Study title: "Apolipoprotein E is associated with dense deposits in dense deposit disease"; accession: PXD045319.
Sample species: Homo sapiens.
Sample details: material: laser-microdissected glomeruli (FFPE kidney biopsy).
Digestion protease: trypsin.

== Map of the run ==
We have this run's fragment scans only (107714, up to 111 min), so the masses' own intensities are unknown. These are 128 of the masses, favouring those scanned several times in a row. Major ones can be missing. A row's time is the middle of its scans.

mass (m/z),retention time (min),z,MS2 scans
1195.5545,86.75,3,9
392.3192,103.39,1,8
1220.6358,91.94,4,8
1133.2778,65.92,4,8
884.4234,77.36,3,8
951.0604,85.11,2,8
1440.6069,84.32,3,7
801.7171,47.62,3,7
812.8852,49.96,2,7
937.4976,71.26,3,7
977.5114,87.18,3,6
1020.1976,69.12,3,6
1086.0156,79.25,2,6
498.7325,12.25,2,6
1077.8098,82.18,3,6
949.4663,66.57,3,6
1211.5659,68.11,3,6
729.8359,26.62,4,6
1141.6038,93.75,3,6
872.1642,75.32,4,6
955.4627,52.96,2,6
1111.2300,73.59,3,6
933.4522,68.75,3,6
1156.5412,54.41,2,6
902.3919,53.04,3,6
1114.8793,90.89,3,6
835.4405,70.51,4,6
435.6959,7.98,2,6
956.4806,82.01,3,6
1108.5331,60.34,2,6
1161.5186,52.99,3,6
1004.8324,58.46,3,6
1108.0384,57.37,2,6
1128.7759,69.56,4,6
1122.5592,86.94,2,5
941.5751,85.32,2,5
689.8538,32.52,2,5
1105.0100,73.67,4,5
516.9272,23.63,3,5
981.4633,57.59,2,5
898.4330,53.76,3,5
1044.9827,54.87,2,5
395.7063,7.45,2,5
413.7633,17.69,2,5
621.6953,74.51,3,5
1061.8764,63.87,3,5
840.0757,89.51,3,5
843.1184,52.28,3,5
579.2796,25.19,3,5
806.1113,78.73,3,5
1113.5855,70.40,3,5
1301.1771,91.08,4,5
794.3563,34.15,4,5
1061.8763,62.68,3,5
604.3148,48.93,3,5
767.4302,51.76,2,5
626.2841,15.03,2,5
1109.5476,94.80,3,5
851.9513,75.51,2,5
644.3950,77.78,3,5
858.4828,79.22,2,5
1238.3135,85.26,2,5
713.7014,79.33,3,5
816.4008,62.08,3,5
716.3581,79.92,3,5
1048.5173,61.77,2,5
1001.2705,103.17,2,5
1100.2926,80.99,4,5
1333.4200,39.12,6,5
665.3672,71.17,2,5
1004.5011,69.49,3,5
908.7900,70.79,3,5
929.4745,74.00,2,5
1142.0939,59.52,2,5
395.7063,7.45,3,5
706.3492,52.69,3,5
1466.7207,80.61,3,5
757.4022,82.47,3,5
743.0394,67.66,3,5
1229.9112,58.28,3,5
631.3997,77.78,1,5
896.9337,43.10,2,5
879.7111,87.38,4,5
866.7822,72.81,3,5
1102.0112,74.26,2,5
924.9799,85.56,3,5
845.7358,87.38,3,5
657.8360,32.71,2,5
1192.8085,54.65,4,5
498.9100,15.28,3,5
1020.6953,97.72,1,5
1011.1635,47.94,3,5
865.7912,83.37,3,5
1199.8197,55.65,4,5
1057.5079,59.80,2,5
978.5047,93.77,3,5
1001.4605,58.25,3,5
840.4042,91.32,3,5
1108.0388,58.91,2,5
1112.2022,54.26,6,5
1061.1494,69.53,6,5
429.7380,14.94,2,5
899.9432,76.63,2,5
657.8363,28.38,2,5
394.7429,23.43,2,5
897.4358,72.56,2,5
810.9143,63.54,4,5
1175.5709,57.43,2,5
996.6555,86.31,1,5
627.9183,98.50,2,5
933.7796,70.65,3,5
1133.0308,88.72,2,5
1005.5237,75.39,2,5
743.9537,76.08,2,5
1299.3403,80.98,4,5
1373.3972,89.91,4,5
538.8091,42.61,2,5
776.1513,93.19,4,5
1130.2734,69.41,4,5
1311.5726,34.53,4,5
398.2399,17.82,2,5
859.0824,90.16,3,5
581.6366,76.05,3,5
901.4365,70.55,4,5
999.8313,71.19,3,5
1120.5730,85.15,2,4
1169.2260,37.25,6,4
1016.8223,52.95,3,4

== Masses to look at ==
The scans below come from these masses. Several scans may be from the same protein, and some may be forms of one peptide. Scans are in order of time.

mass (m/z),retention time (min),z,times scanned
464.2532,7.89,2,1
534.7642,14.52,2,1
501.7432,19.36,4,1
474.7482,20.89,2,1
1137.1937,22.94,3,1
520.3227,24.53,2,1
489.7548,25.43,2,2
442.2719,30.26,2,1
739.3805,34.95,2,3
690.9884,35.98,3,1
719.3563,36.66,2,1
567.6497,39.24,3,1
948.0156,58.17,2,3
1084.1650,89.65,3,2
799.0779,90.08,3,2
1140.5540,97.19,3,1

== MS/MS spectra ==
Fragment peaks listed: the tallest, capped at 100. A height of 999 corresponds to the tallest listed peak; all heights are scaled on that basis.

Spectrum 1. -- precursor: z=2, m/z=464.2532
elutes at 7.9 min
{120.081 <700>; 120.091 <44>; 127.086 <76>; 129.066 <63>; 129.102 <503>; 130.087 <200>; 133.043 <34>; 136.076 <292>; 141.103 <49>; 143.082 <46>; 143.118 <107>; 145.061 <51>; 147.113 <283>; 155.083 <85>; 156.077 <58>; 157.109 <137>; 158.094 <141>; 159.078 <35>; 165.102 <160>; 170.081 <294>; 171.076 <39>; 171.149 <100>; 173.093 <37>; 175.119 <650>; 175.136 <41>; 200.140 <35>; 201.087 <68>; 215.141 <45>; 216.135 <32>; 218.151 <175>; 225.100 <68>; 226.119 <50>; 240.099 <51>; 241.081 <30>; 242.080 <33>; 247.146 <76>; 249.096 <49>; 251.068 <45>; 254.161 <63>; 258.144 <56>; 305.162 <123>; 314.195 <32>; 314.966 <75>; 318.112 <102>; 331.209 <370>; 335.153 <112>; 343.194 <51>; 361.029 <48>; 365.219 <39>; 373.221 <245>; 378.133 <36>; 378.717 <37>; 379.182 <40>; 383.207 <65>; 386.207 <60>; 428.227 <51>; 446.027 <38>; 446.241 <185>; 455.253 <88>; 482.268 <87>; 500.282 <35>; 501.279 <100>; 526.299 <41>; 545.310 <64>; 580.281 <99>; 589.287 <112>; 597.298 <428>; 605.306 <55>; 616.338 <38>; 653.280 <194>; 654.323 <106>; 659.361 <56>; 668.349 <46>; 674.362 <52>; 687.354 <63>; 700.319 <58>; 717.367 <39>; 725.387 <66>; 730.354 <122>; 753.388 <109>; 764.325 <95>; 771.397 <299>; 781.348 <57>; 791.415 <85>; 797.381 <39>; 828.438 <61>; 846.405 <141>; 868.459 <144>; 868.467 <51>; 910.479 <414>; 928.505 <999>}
Fragment matches: y1-18 (157.109), y1-17 (158.094), y1 (175.119), b2 (254.161), y3 (331.209), b3 (383.207), y7^2+ (386.207), y4-18 (428.227), y4 (446.241), precursor-18^2+ (455.253), b4 (482.268), y5 (545.310), b5-17 (580.281), b5 (597.298), b6 (654.323), b7 (753.388), y7 (771.397)
First choice: RPEVDGVR (0.99)
From: Putative hydrolase DDAH2 (DDAH2, O95865)

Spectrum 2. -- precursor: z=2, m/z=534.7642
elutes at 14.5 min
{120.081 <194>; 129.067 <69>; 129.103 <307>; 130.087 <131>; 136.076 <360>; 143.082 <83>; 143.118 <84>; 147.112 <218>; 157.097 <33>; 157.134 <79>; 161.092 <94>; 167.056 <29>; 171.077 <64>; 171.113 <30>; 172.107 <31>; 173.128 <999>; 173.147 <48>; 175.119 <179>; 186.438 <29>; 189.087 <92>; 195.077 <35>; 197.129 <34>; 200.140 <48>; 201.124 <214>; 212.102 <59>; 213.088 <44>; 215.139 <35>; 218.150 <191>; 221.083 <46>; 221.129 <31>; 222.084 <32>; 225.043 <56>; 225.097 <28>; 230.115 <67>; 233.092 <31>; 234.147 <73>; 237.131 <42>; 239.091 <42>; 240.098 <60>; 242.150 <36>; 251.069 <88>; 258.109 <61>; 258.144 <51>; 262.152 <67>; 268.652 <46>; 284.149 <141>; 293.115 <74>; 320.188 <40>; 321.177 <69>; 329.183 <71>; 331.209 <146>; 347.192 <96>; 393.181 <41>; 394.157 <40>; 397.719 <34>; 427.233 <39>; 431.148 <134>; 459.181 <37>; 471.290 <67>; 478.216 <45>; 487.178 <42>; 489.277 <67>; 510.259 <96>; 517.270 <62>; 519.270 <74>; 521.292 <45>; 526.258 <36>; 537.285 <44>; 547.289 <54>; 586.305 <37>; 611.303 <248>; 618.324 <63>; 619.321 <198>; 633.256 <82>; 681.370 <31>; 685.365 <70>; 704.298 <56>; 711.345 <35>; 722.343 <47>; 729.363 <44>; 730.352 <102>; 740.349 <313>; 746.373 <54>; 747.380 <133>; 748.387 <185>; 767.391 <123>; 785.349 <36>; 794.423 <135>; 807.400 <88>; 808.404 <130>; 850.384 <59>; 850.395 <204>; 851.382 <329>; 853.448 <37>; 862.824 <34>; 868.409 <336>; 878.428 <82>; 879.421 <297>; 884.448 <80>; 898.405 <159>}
Fragment matches: y1-18 (129.103), y1-17 (130.087), immonium Y (136.076), y1 (147.112), a2 (173.128), y2-18 (200.140), b2 (201.124), y2 (218.150), b3 (329.183), y3 (347.192), y4 (510.259), precursor-17^2+ (526.258), y5 (611.303), b6 (722.343), y6 (740.349), y7-18 (850.395), b7 (851.382), y7 (868.409)
First choice: SLQETYEAK (0.99)
From: Septin-11 (SEPTIN11, Q9NVA2) (or a close relative)

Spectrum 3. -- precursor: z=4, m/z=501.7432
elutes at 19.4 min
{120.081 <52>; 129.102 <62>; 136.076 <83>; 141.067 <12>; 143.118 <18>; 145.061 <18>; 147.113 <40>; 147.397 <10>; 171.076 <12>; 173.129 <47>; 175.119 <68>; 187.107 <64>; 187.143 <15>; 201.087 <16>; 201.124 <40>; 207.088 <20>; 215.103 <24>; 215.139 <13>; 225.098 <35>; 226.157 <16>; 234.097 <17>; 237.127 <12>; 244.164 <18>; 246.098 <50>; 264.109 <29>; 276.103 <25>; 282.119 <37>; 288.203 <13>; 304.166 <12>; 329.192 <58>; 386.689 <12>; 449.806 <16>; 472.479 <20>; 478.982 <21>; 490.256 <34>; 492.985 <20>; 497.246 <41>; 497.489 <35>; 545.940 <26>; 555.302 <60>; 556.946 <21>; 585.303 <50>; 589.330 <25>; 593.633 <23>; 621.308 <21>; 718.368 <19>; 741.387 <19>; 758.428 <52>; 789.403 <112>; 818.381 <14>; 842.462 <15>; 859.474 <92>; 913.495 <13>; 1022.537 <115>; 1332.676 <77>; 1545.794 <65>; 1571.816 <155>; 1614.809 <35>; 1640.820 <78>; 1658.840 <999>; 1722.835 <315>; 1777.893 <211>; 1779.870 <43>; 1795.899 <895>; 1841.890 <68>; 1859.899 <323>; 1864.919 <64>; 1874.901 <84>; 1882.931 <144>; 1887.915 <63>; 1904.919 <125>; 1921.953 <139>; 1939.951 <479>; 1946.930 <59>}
Fragment matches: immonium F (120.081), immonium Y (136.076), b2 (145.061), y1 (175.119), b3-18 (264.109), b3 (282.119), y3 (329.192), precursor-17^4+ (497.489), y13^3+ (545.940), y5-17 (555.302), y10^2+ (585.303), y7 (758.428), y8 (859.474), y9 (1022.537), y11 (1332.676), y13-64 (1571.816), y14-64 (1658.840), y14 (1722.835), y15-64 (1795.899), y15-18 (1841.890), y15 (1859.899), y16-64 (1882.931), y16 (1946.930)
First choice: GSHSM[Oxidation]RYFYTSVSRPGR (0.99)
From: HLA class I histocompatibility antigen, B alpha chain (HLA-B, P01889)

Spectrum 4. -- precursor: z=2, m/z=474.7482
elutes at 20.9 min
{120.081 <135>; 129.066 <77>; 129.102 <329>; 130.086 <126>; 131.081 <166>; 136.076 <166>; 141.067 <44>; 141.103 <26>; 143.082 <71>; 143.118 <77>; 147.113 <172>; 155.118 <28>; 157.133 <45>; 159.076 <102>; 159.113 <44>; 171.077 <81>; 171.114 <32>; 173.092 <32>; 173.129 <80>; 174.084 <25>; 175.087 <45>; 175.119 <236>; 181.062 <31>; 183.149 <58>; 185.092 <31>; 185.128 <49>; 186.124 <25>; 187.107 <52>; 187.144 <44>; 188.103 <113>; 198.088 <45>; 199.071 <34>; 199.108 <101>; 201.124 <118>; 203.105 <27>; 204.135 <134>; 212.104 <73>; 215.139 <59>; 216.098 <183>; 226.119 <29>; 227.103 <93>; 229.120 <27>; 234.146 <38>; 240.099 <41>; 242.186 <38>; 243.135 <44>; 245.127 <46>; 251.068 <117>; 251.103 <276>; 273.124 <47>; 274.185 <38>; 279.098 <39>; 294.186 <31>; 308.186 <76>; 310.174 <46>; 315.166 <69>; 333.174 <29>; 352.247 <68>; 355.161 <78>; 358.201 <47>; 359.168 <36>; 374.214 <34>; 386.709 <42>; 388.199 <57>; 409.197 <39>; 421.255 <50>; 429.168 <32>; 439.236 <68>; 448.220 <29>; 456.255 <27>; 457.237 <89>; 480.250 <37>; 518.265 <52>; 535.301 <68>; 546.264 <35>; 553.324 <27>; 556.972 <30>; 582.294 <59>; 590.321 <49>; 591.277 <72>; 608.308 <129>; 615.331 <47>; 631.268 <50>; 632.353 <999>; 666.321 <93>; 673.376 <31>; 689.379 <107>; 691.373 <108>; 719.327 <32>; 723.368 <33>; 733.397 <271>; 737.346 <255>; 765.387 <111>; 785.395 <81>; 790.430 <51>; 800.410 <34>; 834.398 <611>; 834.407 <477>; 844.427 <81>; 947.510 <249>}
Fragment matches: immonium F (120.081), y1 (175.119), a2 (188.103), b2-18 (198.088), b2-17 (199.071), b2 (216.098), y2 (274.185), y6-18^2+ (358.201), int(PNF) (359.168), y3 (421.255), y4-17 (518.265), y4 (535.301), y5-17 (615.331), y5 (632.353), y6 (733.397)
First choice: NTTPNFVR (0.95)
From: Myosin-11 (MYH11, P35749)

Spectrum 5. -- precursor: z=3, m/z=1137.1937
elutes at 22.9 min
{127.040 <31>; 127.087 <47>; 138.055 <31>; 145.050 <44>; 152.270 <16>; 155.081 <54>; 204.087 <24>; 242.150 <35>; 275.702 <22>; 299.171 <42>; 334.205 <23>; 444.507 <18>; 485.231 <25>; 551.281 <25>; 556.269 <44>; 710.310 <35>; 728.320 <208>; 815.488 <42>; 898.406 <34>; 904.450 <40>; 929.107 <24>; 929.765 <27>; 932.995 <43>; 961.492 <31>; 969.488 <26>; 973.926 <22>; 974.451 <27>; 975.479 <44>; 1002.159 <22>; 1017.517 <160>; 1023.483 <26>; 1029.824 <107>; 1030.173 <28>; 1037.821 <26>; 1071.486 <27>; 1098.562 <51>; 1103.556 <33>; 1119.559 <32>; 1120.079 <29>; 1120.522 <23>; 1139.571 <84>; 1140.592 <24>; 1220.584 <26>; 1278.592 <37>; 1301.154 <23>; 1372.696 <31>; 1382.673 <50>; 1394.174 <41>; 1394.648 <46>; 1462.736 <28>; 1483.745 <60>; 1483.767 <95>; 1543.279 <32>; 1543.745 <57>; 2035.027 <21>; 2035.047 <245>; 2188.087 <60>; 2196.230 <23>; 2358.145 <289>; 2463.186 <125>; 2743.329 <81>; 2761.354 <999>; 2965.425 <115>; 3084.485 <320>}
Fragment matches: no assignments
First choice: no confident match

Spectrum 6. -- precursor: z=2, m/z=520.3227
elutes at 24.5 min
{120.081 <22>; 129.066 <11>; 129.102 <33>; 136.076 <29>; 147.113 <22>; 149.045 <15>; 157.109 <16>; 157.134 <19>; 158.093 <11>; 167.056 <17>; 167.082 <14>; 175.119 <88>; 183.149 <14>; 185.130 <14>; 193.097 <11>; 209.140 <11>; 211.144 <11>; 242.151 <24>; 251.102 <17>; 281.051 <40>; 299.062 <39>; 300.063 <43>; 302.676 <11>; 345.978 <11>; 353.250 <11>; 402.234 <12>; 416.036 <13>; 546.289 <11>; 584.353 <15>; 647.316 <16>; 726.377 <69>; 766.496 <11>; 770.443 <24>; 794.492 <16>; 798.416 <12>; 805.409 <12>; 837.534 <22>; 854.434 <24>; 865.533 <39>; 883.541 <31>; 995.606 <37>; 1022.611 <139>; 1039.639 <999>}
Fragment matches: y1-18 (157.109), y1-17 (158.093), y1 (175.119), b5 (584.353), a7 (766.496), y7 (770.443), b7 (794.492), a8 (837.534), b8 (865.533), y8 (883.541), precursor (1039.639)
First choice: RLNVTPLAR (0.90)
From: Acetyl-CoA acetyltransferase, mitochondrial (ACAT1, P24752)

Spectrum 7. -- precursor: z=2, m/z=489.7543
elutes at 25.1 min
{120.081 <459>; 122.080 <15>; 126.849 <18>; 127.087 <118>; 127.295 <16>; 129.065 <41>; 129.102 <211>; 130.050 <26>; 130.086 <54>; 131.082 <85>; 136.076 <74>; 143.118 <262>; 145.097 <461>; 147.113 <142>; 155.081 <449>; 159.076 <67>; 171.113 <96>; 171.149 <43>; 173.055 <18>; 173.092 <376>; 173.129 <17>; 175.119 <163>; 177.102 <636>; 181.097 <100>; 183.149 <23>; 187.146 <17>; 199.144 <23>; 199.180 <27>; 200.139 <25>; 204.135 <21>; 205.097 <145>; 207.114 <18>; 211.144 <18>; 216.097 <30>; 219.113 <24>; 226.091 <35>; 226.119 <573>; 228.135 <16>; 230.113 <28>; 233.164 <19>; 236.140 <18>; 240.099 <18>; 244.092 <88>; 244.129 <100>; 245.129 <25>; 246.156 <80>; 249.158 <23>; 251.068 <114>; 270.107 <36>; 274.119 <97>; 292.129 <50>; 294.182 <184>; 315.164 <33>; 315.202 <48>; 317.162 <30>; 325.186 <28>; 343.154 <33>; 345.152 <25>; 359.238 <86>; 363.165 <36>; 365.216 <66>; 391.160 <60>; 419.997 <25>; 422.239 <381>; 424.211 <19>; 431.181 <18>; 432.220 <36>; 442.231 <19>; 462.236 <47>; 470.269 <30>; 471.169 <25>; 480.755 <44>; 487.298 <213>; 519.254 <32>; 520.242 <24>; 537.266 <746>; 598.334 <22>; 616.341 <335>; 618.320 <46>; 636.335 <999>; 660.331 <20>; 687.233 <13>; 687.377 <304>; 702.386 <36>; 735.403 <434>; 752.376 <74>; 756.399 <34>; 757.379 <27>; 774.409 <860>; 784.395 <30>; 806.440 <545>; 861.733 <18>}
Fragment matches: immonium F (120.081), y1 (175.119), a2 (177.102), b2 (205.097), y2 (246.156), b3-18 (274.119), b3 (292.129), b4-18 (345.152), y3 (359.238), b4 (363.165), int(AEQI) (442.231), y4-17 (470.269), y4 (487.298), y5-18 (598.334), y5 (616.341), y6 (687.377), y7-18 (756.399), y7-17 (757.379), y7 (774.409)
First choice: GFSAEQIAR (0.99)
From: Dolichyl-diphosphooligosaccharide--protein glycosyltransferase subunit MAGT1 (MAGT1, Q9H0U3)
Probably co-isolated: ATAVVDGAFK (2+), giving y1 (147.113), b2 (173.092), b3 (244.129), y2 (294.182), y3 (365.216), y4 (422.239), y5 (537.266), y6 (636.335), y7 (735.403), y8 (806.440)

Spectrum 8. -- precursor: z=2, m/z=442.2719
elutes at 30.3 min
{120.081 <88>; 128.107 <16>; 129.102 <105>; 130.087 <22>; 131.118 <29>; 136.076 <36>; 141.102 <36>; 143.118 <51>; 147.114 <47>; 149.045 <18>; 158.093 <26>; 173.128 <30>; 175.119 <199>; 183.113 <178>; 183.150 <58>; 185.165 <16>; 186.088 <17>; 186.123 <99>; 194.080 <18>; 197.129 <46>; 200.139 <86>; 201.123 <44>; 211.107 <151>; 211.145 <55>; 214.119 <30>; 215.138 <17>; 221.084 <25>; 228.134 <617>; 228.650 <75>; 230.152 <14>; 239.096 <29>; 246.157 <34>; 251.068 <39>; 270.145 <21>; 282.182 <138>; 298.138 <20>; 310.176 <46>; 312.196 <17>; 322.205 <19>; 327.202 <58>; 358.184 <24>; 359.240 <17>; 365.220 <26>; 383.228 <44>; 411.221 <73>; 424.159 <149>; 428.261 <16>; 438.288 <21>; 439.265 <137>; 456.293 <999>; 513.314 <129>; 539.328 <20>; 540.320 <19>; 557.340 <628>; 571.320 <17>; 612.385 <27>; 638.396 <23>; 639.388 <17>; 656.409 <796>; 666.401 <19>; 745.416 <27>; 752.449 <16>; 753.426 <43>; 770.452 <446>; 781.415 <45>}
Fragment matches: y1-17 (158.093), int(VT-28) (173.128), y1 (175.119), int(VT-18) (183.113), int(PL-28) (183.150), int(NV-28) (186.123), a2 (200.139), int(VT) (201.123), b2-17 (211.107), int(PL) (211.145), int(NV) (214.119), b2 (228.134), y4^2+ (228.650), y2 (246.157), int(PLA) (282.182), b3-17 (310.176), b3 (327.202), y3 (359.240), int(TPLA) (383.228), b4-17 (411.221), y4-17 (439.265), y4 (456.293), y5-18 (539.328), y5-17 (540.320), y5 (557.340), y6-17 (639.388), y6 (656.409), y7-17 (753.426), y7 (770.452)
First choice: LNVTPLAR (0.99)
From: Acetyl-CoA acetyltransferase, mitochondrial (ACAT1, P24752)

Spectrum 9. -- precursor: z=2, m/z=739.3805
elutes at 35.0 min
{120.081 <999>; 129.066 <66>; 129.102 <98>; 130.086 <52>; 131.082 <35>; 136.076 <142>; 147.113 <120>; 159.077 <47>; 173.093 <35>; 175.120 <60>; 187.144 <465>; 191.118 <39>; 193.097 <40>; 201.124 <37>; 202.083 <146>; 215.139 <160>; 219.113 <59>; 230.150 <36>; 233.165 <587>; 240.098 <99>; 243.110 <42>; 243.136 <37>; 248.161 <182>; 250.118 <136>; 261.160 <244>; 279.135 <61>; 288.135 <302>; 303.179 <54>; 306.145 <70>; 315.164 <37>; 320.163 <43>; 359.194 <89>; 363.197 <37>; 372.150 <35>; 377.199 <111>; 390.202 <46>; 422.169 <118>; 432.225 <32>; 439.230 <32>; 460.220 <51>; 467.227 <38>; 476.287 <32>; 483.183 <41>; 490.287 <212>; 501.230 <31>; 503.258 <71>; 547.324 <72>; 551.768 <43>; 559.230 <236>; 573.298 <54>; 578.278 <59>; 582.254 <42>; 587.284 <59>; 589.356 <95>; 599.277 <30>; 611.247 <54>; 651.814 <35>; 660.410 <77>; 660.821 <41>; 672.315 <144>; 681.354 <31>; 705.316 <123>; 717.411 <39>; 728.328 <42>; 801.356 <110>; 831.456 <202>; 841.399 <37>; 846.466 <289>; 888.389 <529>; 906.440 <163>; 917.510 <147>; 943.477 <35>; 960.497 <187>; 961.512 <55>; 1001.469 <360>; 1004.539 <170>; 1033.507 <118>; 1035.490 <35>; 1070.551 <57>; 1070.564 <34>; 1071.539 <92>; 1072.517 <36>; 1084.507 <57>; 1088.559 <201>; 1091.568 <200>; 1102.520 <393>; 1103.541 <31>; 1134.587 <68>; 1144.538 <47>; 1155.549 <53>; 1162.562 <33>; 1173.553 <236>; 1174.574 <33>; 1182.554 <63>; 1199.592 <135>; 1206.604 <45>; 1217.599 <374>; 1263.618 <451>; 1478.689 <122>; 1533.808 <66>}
Fragment matches: y1 (175.120), a2 (187.144), b2 (215.139), y3 (363.197), y4 (476.287), y5 (547.324), y6 (660.410), y8 (846.466), y9 (917.510), y10 (1004.539), y11 (1091.568), y12 (1206.604), y13 (1263.618)
First choice: TLGDSSAGEIALSTR (0.99)
From: Platelet-derived growth factor receptor beta (PDGFRB, P09619)
Probably co-isolated: GTFATLSELHC[Carbamidomethyl]DK (2+), giving y1 (147.113), b2 (159.077), b3 (306.145), y3 (422.169), y4 (559.230), y5 (672.315), y6 (801.356), y7 (888.389), y8 (1001.469), y9 (1102.520), y10 (1173.553)

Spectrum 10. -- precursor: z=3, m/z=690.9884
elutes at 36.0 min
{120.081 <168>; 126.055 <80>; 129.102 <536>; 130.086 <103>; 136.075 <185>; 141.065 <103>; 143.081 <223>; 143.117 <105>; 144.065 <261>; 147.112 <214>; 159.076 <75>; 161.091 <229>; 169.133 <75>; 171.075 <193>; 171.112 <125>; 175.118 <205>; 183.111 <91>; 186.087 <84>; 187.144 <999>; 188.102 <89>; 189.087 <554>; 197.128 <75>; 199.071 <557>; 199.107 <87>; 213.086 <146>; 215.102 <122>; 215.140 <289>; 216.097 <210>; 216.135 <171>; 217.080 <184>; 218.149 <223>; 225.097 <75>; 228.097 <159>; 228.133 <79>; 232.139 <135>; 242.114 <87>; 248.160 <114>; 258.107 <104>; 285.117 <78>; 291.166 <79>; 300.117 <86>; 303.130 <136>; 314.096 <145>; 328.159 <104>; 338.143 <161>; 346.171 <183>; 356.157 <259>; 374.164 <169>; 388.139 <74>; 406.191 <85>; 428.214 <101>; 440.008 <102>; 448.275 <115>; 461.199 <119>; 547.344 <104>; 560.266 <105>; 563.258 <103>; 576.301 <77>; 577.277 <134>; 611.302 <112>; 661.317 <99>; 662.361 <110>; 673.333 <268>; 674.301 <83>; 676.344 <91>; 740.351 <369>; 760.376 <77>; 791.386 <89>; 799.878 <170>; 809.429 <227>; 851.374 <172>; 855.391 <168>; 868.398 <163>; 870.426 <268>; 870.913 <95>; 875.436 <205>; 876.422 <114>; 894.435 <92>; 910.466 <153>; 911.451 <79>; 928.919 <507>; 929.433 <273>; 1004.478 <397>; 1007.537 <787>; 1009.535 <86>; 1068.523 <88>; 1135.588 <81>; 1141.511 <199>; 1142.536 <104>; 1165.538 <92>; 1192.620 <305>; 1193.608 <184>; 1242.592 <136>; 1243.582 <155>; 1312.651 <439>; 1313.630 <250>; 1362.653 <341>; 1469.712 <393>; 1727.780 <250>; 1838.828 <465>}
Against scan 2, this peptide measures about 1002.43 Da heavier. Recurring here: that scan's y1, y2, y5, y6 and y7.
Fragment matches: immonium F (120.081), y1-18 (129.102), y1-17 (130.086), immonium Y (136.075), y1 (147.112), a2 (189.087), b2-18 (199.071), b2 (217.080), y2 (218.149), int(PDS) (300.117), b3-18 (314.096), int(PDSK) (428.214), y5 (611.302), y6 (740.351), y7-17 (851.374), y7 (868.398), y15^2+ (870.426), y9 (1068.523), y11 (1312.651)
First choice: DTDPDSKPFSLQETYEAK (0.99)
From: Septin-11 (SEPTIN11, Q9NVA2) (or a close relative)

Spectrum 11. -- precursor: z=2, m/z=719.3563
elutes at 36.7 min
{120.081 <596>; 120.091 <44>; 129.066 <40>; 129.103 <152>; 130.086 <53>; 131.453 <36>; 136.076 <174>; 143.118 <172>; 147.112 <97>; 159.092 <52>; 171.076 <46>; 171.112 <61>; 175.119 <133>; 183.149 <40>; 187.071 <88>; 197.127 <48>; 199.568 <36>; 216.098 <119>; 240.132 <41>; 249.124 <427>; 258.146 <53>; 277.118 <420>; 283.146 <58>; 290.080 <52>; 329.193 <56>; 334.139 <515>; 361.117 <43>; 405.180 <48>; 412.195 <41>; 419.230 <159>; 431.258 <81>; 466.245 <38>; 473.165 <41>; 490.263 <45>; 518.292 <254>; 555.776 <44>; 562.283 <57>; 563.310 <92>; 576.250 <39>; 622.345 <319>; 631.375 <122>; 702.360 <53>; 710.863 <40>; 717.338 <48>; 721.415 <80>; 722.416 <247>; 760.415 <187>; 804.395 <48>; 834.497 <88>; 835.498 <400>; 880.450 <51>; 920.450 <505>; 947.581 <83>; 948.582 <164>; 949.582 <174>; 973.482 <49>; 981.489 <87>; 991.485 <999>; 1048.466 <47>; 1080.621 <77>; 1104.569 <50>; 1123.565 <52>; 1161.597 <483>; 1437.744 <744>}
Fragment matches: immonium F (120.081), y1-18 (129.103), y1-17 (130.086), int(GI-28) (143.118), y1 (147.112), int(GI) (171.112), int(EG) (187.071), a2 (249.124), y2-17 (258.146), b2 (277.118), int(C[Carbamidomethyl]E) (290.080), b3 (334.139), int(AC[Carbamidomethyl]E) (361.117), y3 (431.258), y4 (518.292), y5 (631.375), y6 (760.415), y7 (920.450), y8-18 (973.482), y8 (991.485), y9 (1104.569), y10 (1161.597)
First choice: FEGIAC[Carbamidomethyl]EISK[Formyl]QK (0.90)
From: Complement component C9 (C9, P02748)

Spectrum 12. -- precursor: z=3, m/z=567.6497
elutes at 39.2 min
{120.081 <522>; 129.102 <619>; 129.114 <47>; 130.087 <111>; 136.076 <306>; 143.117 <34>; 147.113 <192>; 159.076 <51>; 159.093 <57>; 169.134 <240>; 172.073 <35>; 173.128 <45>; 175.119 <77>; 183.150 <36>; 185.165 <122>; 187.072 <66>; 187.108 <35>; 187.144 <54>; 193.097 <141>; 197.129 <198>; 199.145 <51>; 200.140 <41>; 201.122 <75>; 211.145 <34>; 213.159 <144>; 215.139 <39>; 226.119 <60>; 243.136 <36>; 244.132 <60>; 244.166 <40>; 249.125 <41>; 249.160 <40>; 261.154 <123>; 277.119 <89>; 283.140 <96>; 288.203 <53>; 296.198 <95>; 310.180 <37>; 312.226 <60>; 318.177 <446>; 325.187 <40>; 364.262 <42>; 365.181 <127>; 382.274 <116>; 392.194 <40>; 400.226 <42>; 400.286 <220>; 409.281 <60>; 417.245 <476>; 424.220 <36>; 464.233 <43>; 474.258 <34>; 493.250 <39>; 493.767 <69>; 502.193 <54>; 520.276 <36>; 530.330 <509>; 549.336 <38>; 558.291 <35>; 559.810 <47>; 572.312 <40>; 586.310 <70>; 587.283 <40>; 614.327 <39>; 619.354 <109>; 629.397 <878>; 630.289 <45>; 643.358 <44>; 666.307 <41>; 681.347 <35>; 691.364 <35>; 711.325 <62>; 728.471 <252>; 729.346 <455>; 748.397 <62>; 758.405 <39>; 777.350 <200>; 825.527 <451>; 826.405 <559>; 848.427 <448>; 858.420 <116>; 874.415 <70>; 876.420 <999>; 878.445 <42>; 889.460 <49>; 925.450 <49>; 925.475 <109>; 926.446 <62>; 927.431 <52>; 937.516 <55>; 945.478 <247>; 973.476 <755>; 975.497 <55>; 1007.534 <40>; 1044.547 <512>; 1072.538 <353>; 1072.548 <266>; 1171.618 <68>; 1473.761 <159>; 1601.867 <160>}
Fragment matches: immonium F (120.081), y1-18 (129.102), immonium R (129.114), y1-17 (130.087), y1 (147.113), int(PV-28) (169.134), int(GN) (172.073), int(VL-28) (185.165), int(PV) (197.129), int(VV) (199.145), b2-17 (211.145), int(VL) (213.159), y2-17 (244.132), y2 (261.154), int(PVV) (296.198), int(VVL) (312.226), y3 (318.177), b3-18 (325.187), b6^2+ (365.181), y4-17 (400.226), int(PVVL) (409.281), y4 (417.245), y5 (530.330), b10^2+ (586.310), b5 (614.327), y6 (629.397), y7 (728.471), b6 (729.346), y8 (825.527), a7 (848.427), b7-18 (858.420), b7 (876.420), a8 (945.478), b8 (973.476), a9 (1044.547), b9 (1072.538), b10 (1171.618), y13 (1473.761), y14 (1601.867)
First choice: VKDRDDFPVVLVGNK (0.99)
From: Ras-related protein R-Ras (RRAS, P10301)

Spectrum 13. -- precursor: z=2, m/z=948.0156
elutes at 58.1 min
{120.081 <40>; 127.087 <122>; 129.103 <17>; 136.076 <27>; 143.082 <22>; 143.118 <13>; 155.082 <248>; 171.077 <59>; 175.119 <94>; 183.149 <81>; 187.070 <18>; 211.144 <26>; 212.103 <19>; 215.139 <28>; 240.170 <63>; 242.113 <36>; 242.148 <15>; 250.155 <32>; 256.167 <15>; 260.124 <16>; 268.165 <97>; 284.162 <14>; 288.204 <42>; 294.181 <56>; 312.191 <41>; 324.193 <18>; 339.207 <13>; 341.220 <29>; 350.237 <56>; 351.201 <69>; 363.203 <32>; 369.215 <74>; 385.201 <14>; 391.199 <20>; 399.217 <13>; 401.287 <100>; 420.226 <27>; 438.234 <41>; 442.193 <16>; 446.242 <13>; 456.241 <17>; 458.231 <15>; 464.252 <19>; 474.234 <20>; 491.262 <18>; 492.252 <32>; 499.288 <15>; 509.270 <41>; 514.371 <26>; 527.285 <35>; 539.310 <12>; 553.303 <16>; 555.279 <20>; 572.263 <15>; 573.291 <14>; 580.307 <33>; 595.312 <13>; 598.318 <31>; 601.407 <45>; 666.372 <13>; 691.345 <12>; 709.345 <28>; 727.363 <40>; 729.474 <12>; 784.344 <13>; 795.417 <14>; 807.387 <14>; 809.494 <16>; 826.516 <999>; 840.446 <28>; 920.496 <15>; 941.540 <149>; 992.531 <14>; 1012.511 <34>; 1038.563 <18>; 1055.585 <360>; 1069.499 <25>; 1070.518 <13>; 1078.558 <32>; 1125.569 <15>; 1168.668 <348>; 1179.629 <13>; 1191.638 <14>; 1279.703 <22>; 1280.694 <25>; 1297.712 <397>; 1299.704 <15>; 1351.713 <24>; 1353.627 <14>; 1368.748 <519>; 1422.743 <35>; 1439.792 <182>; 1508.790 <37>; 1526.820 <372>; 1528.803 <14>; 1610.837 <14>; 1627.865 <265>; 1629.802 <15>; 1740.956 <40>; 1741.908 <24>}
Fragment matches: a2 (127.087), int(AA) (143.082), b2 (155.082), y1 (175.119), int(PI-28) (183.149), int(PI) (211.144), int(IT) (215.139), a3 (240.170), int(TSA-18) (242.113), b3-18 (250.155), int(TSA) (260.124), b3 (268.165), y2 (288.204), int(PIT-18) (294.181), int(PIT) (312.191), a4 (341.220), b4-18 (351.201), b4 (369.215), y3 (401.287), b5-18 (438.234), b5 (456.241), a6 (499.288), b6-18 (509.270), y4 (514.371), b6 (527.285), b7-18 (580.307), b7 (598.318), y5 (601.407), b8-18 (709.345), b8 (727.363), y7-17 (809.494), y7 (826.516), b9 (840.446), y8 (941.540), y9-17 (1038.563), y9 (1055.585), y10 (1168.668), y11-18 (1279.703), y11-17 (1280.694), y11 (1297.712), y12-17 (1351.713), y12 (1368.748), y13 (1439.792), y14 (1526.820), y15-17 (1610.837), y15 (1627.865), y16 (1740.956)
First choice: GPITSAAELNDPQSILLR (0.99)
From: Endoglin (ENG, P17813)

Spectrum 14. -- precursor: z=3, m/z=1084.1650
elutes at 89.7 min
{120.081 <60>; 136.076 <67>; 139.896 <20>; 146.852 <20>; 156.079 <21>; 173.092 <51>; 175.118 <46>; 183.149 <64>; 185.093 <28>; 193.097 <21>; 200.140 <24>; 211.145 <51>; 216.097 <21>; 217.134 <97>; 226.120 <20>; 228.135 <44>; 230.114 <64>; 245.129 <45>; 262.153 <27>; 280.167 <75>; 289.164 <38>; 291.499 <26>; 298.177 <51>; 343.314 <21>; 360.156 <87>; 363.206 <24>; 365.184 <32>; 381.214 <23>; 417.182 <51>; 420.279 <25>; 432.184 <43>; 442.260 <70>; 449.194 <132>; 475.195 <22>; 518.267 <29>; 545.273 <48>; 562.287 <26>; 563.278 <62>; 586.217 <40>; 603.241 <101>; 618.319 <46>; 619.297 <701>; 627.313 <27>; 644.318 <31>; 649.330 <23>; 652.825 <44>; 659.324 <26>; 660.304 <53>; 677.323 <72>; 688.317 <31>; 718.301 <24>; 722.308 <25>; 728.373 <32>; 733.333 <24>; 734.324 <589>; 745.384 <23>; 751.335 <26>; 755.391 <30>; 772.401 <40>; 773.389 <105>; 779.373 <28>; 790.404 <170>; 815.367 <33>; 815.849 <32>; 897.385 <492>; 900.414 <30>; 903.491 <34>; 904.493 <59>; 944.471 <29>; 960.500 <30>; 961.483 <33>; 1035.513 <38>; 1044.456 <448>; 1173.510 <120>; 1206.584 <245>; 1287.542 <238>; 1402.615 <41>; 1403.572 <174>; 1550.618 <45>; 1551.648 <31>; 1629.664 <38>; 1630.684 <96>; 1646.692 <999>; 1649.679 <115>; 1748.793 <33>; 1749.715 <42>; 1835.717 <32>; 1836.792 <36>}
Fragment matches: immonium F (120.081), immonium Y (136.076), b2 (173.092), y1 (175.118), int(PL-28) (183.149), int(IN-28) (200.140), int(PL) (211.145), int(PF-28) (217.134), int(IN) (228.135), b3 (230.114), int(PF) (245.129), int(PLS-18) (280.167), y2 (289.164), int(PLS) (298.177), int(PFD) (360.156), int(LGMD) (417.182), b5-18 (432.184), y3 (449.194), b6-18 (545.273), b6 (563.278), int(PFDNE) (603.241), y5 (619.297), a7 (649.330), b7-18 (659.324), b7-17 (660.304), b7 (677.323), y6 (734.324), b8-18 (772.401), b8-17 (773.389), b8 (790.404), y7 (897.385), b9 (903.491), b10 (960.500), y8 (1044.456), y9 (1173.510), b12 (1206.584), y10 (1287.542), y13-17 (1629.664), y13 (1646.692)
First choice: TAGYGINILGMDPLSTPFDNEFYN[Deamidated]GLC[Carbamidomethyl]NR (0.99)
From: Complement component C9 (C9, P02748)

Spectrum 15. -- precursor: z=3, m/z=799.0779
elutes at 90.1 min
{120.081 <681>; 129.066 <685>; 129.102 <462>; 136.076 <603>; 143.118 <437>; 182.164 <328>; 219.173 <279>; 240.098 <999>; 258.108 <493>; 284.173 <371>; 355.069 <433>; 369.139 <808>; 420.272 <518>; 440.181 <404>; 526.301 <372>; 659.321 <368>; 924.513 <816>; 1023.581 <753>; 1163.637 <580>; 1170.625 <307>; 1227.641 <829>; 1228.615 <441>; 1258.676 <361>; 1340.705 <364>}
Fragment matches: y1-18 (129.102), b2-18 (240.098), b2 (258.108), y2 (284.173), b3-18 (369.139), b4-18 (440.181), y4 (526.301), y8 (924.513), y9 (1023.581), y11-64 (1163.637), y10 (1170.625), y11 (1227.641), y12 (1340.705)
First choice: EQEAQVEQLLGM[Oxidation]VEGLVLEHK (0.90)
From: GTPase IMAP family member 1 (GIMAP1, Q8WWP7)

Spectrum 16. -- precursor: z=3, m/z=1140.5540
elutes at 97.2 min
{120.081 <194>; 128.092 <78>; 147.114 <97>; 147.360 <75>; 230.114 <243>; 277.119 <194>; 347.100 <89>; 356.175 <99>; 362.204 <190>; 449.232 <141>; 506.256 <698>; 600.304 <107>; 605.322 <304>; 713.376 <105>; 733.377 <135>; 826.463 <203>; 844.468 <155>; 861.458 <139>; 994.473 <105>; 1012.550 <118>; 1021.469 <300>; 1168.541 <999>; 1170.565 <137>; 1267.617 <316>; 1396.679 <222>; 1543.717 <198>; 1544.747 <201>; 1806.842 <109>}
Fragment matches: immonium F (120.081), y1 (147.114), b2 (230.114), int(FE) (277.119), y3 (362.204), y4 (449.232), y5 (506.256), b6-18 (600.304), y6 (605.322), b7-18 (713.376), y7 (733.377), b8-18 (826.463), b8 (844.468), y8 (861.458), b9-18 (1012.550), y9 (1021.469), y10 (1168.541), y11 (1267.617), y12 (1396.679), y13 (1543.717)
First choice: TQTSVTLLWVEEGVADFFEVFC[Carbamidomethyl]QQVGSSQK (0.90)
From: Receptor-type tyrosine-protein phosphatase O (PTPRO, Q16827)

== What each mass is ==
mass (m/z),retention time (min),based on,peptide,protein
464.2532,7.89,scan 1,RPEVDGVR,DDAH2
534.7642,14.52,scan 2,SLQETYEAK,SEPTIN11 (or a close relative)
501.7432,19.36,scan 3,GSHSM[Oxidation]RYFYTSVSRPGR,HLA-B
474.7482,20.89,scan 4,NTTPNFVR,MYH11
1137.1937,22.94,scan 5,unlabelled,-
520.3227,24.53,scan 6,RLNVTPLAR,ACAT1
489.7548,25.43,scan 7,GFSAEQIAR,MAGT1
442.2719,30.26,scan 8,LNVTPLAR,ACAT1
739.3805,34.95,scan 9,TLGDSSAGEIALSTR,PDGFRB
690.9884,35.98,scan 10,DTDPDSKPFSLQETYEAK,SEPTIN11 (or a close relative)
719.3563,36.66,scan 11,FEGIAC[Carbamidomethyl]EISK[Formyl]QK,C9
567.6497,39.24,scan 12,VKDRDDFPVVLVGNK,RRAS
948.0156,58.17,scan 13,GPITSAAELNDPQSILLR,ENG
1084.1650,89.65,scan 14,TAGYGINILGMDPLSTPFDNEFYN[Deamidated]GLC[Carbamidomethyl]NR,C9
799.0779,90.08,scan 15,EQEAQVEQLLGM[Oxidation]VEGLVLEHK,GIMAP1
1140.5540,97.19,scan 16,TQTSVTLLWVEEGVADFFEVFC[Carbamidomethyl]QQVGSSQK,PTPRO

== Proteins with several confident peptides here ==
- Scans 2 and 10: 2 peptides of Septin-11 (SEPTIN11, Q9NVA2). These scans cover residues 309-326 of its 429 residues. Each could also come from a close relative.
- Scans 6 and 8: 2 peptides of Acetyl-CoA acetyltransferase, mitochondrial (ACAT1, P24752). These scans cover residues 303-311 of its 427 residues.
- Scans 11 and 14: 2 peptides of Complement component C9 (C9, P02748). These scans cover residues 155-183 and 534-545 of its 559 residues.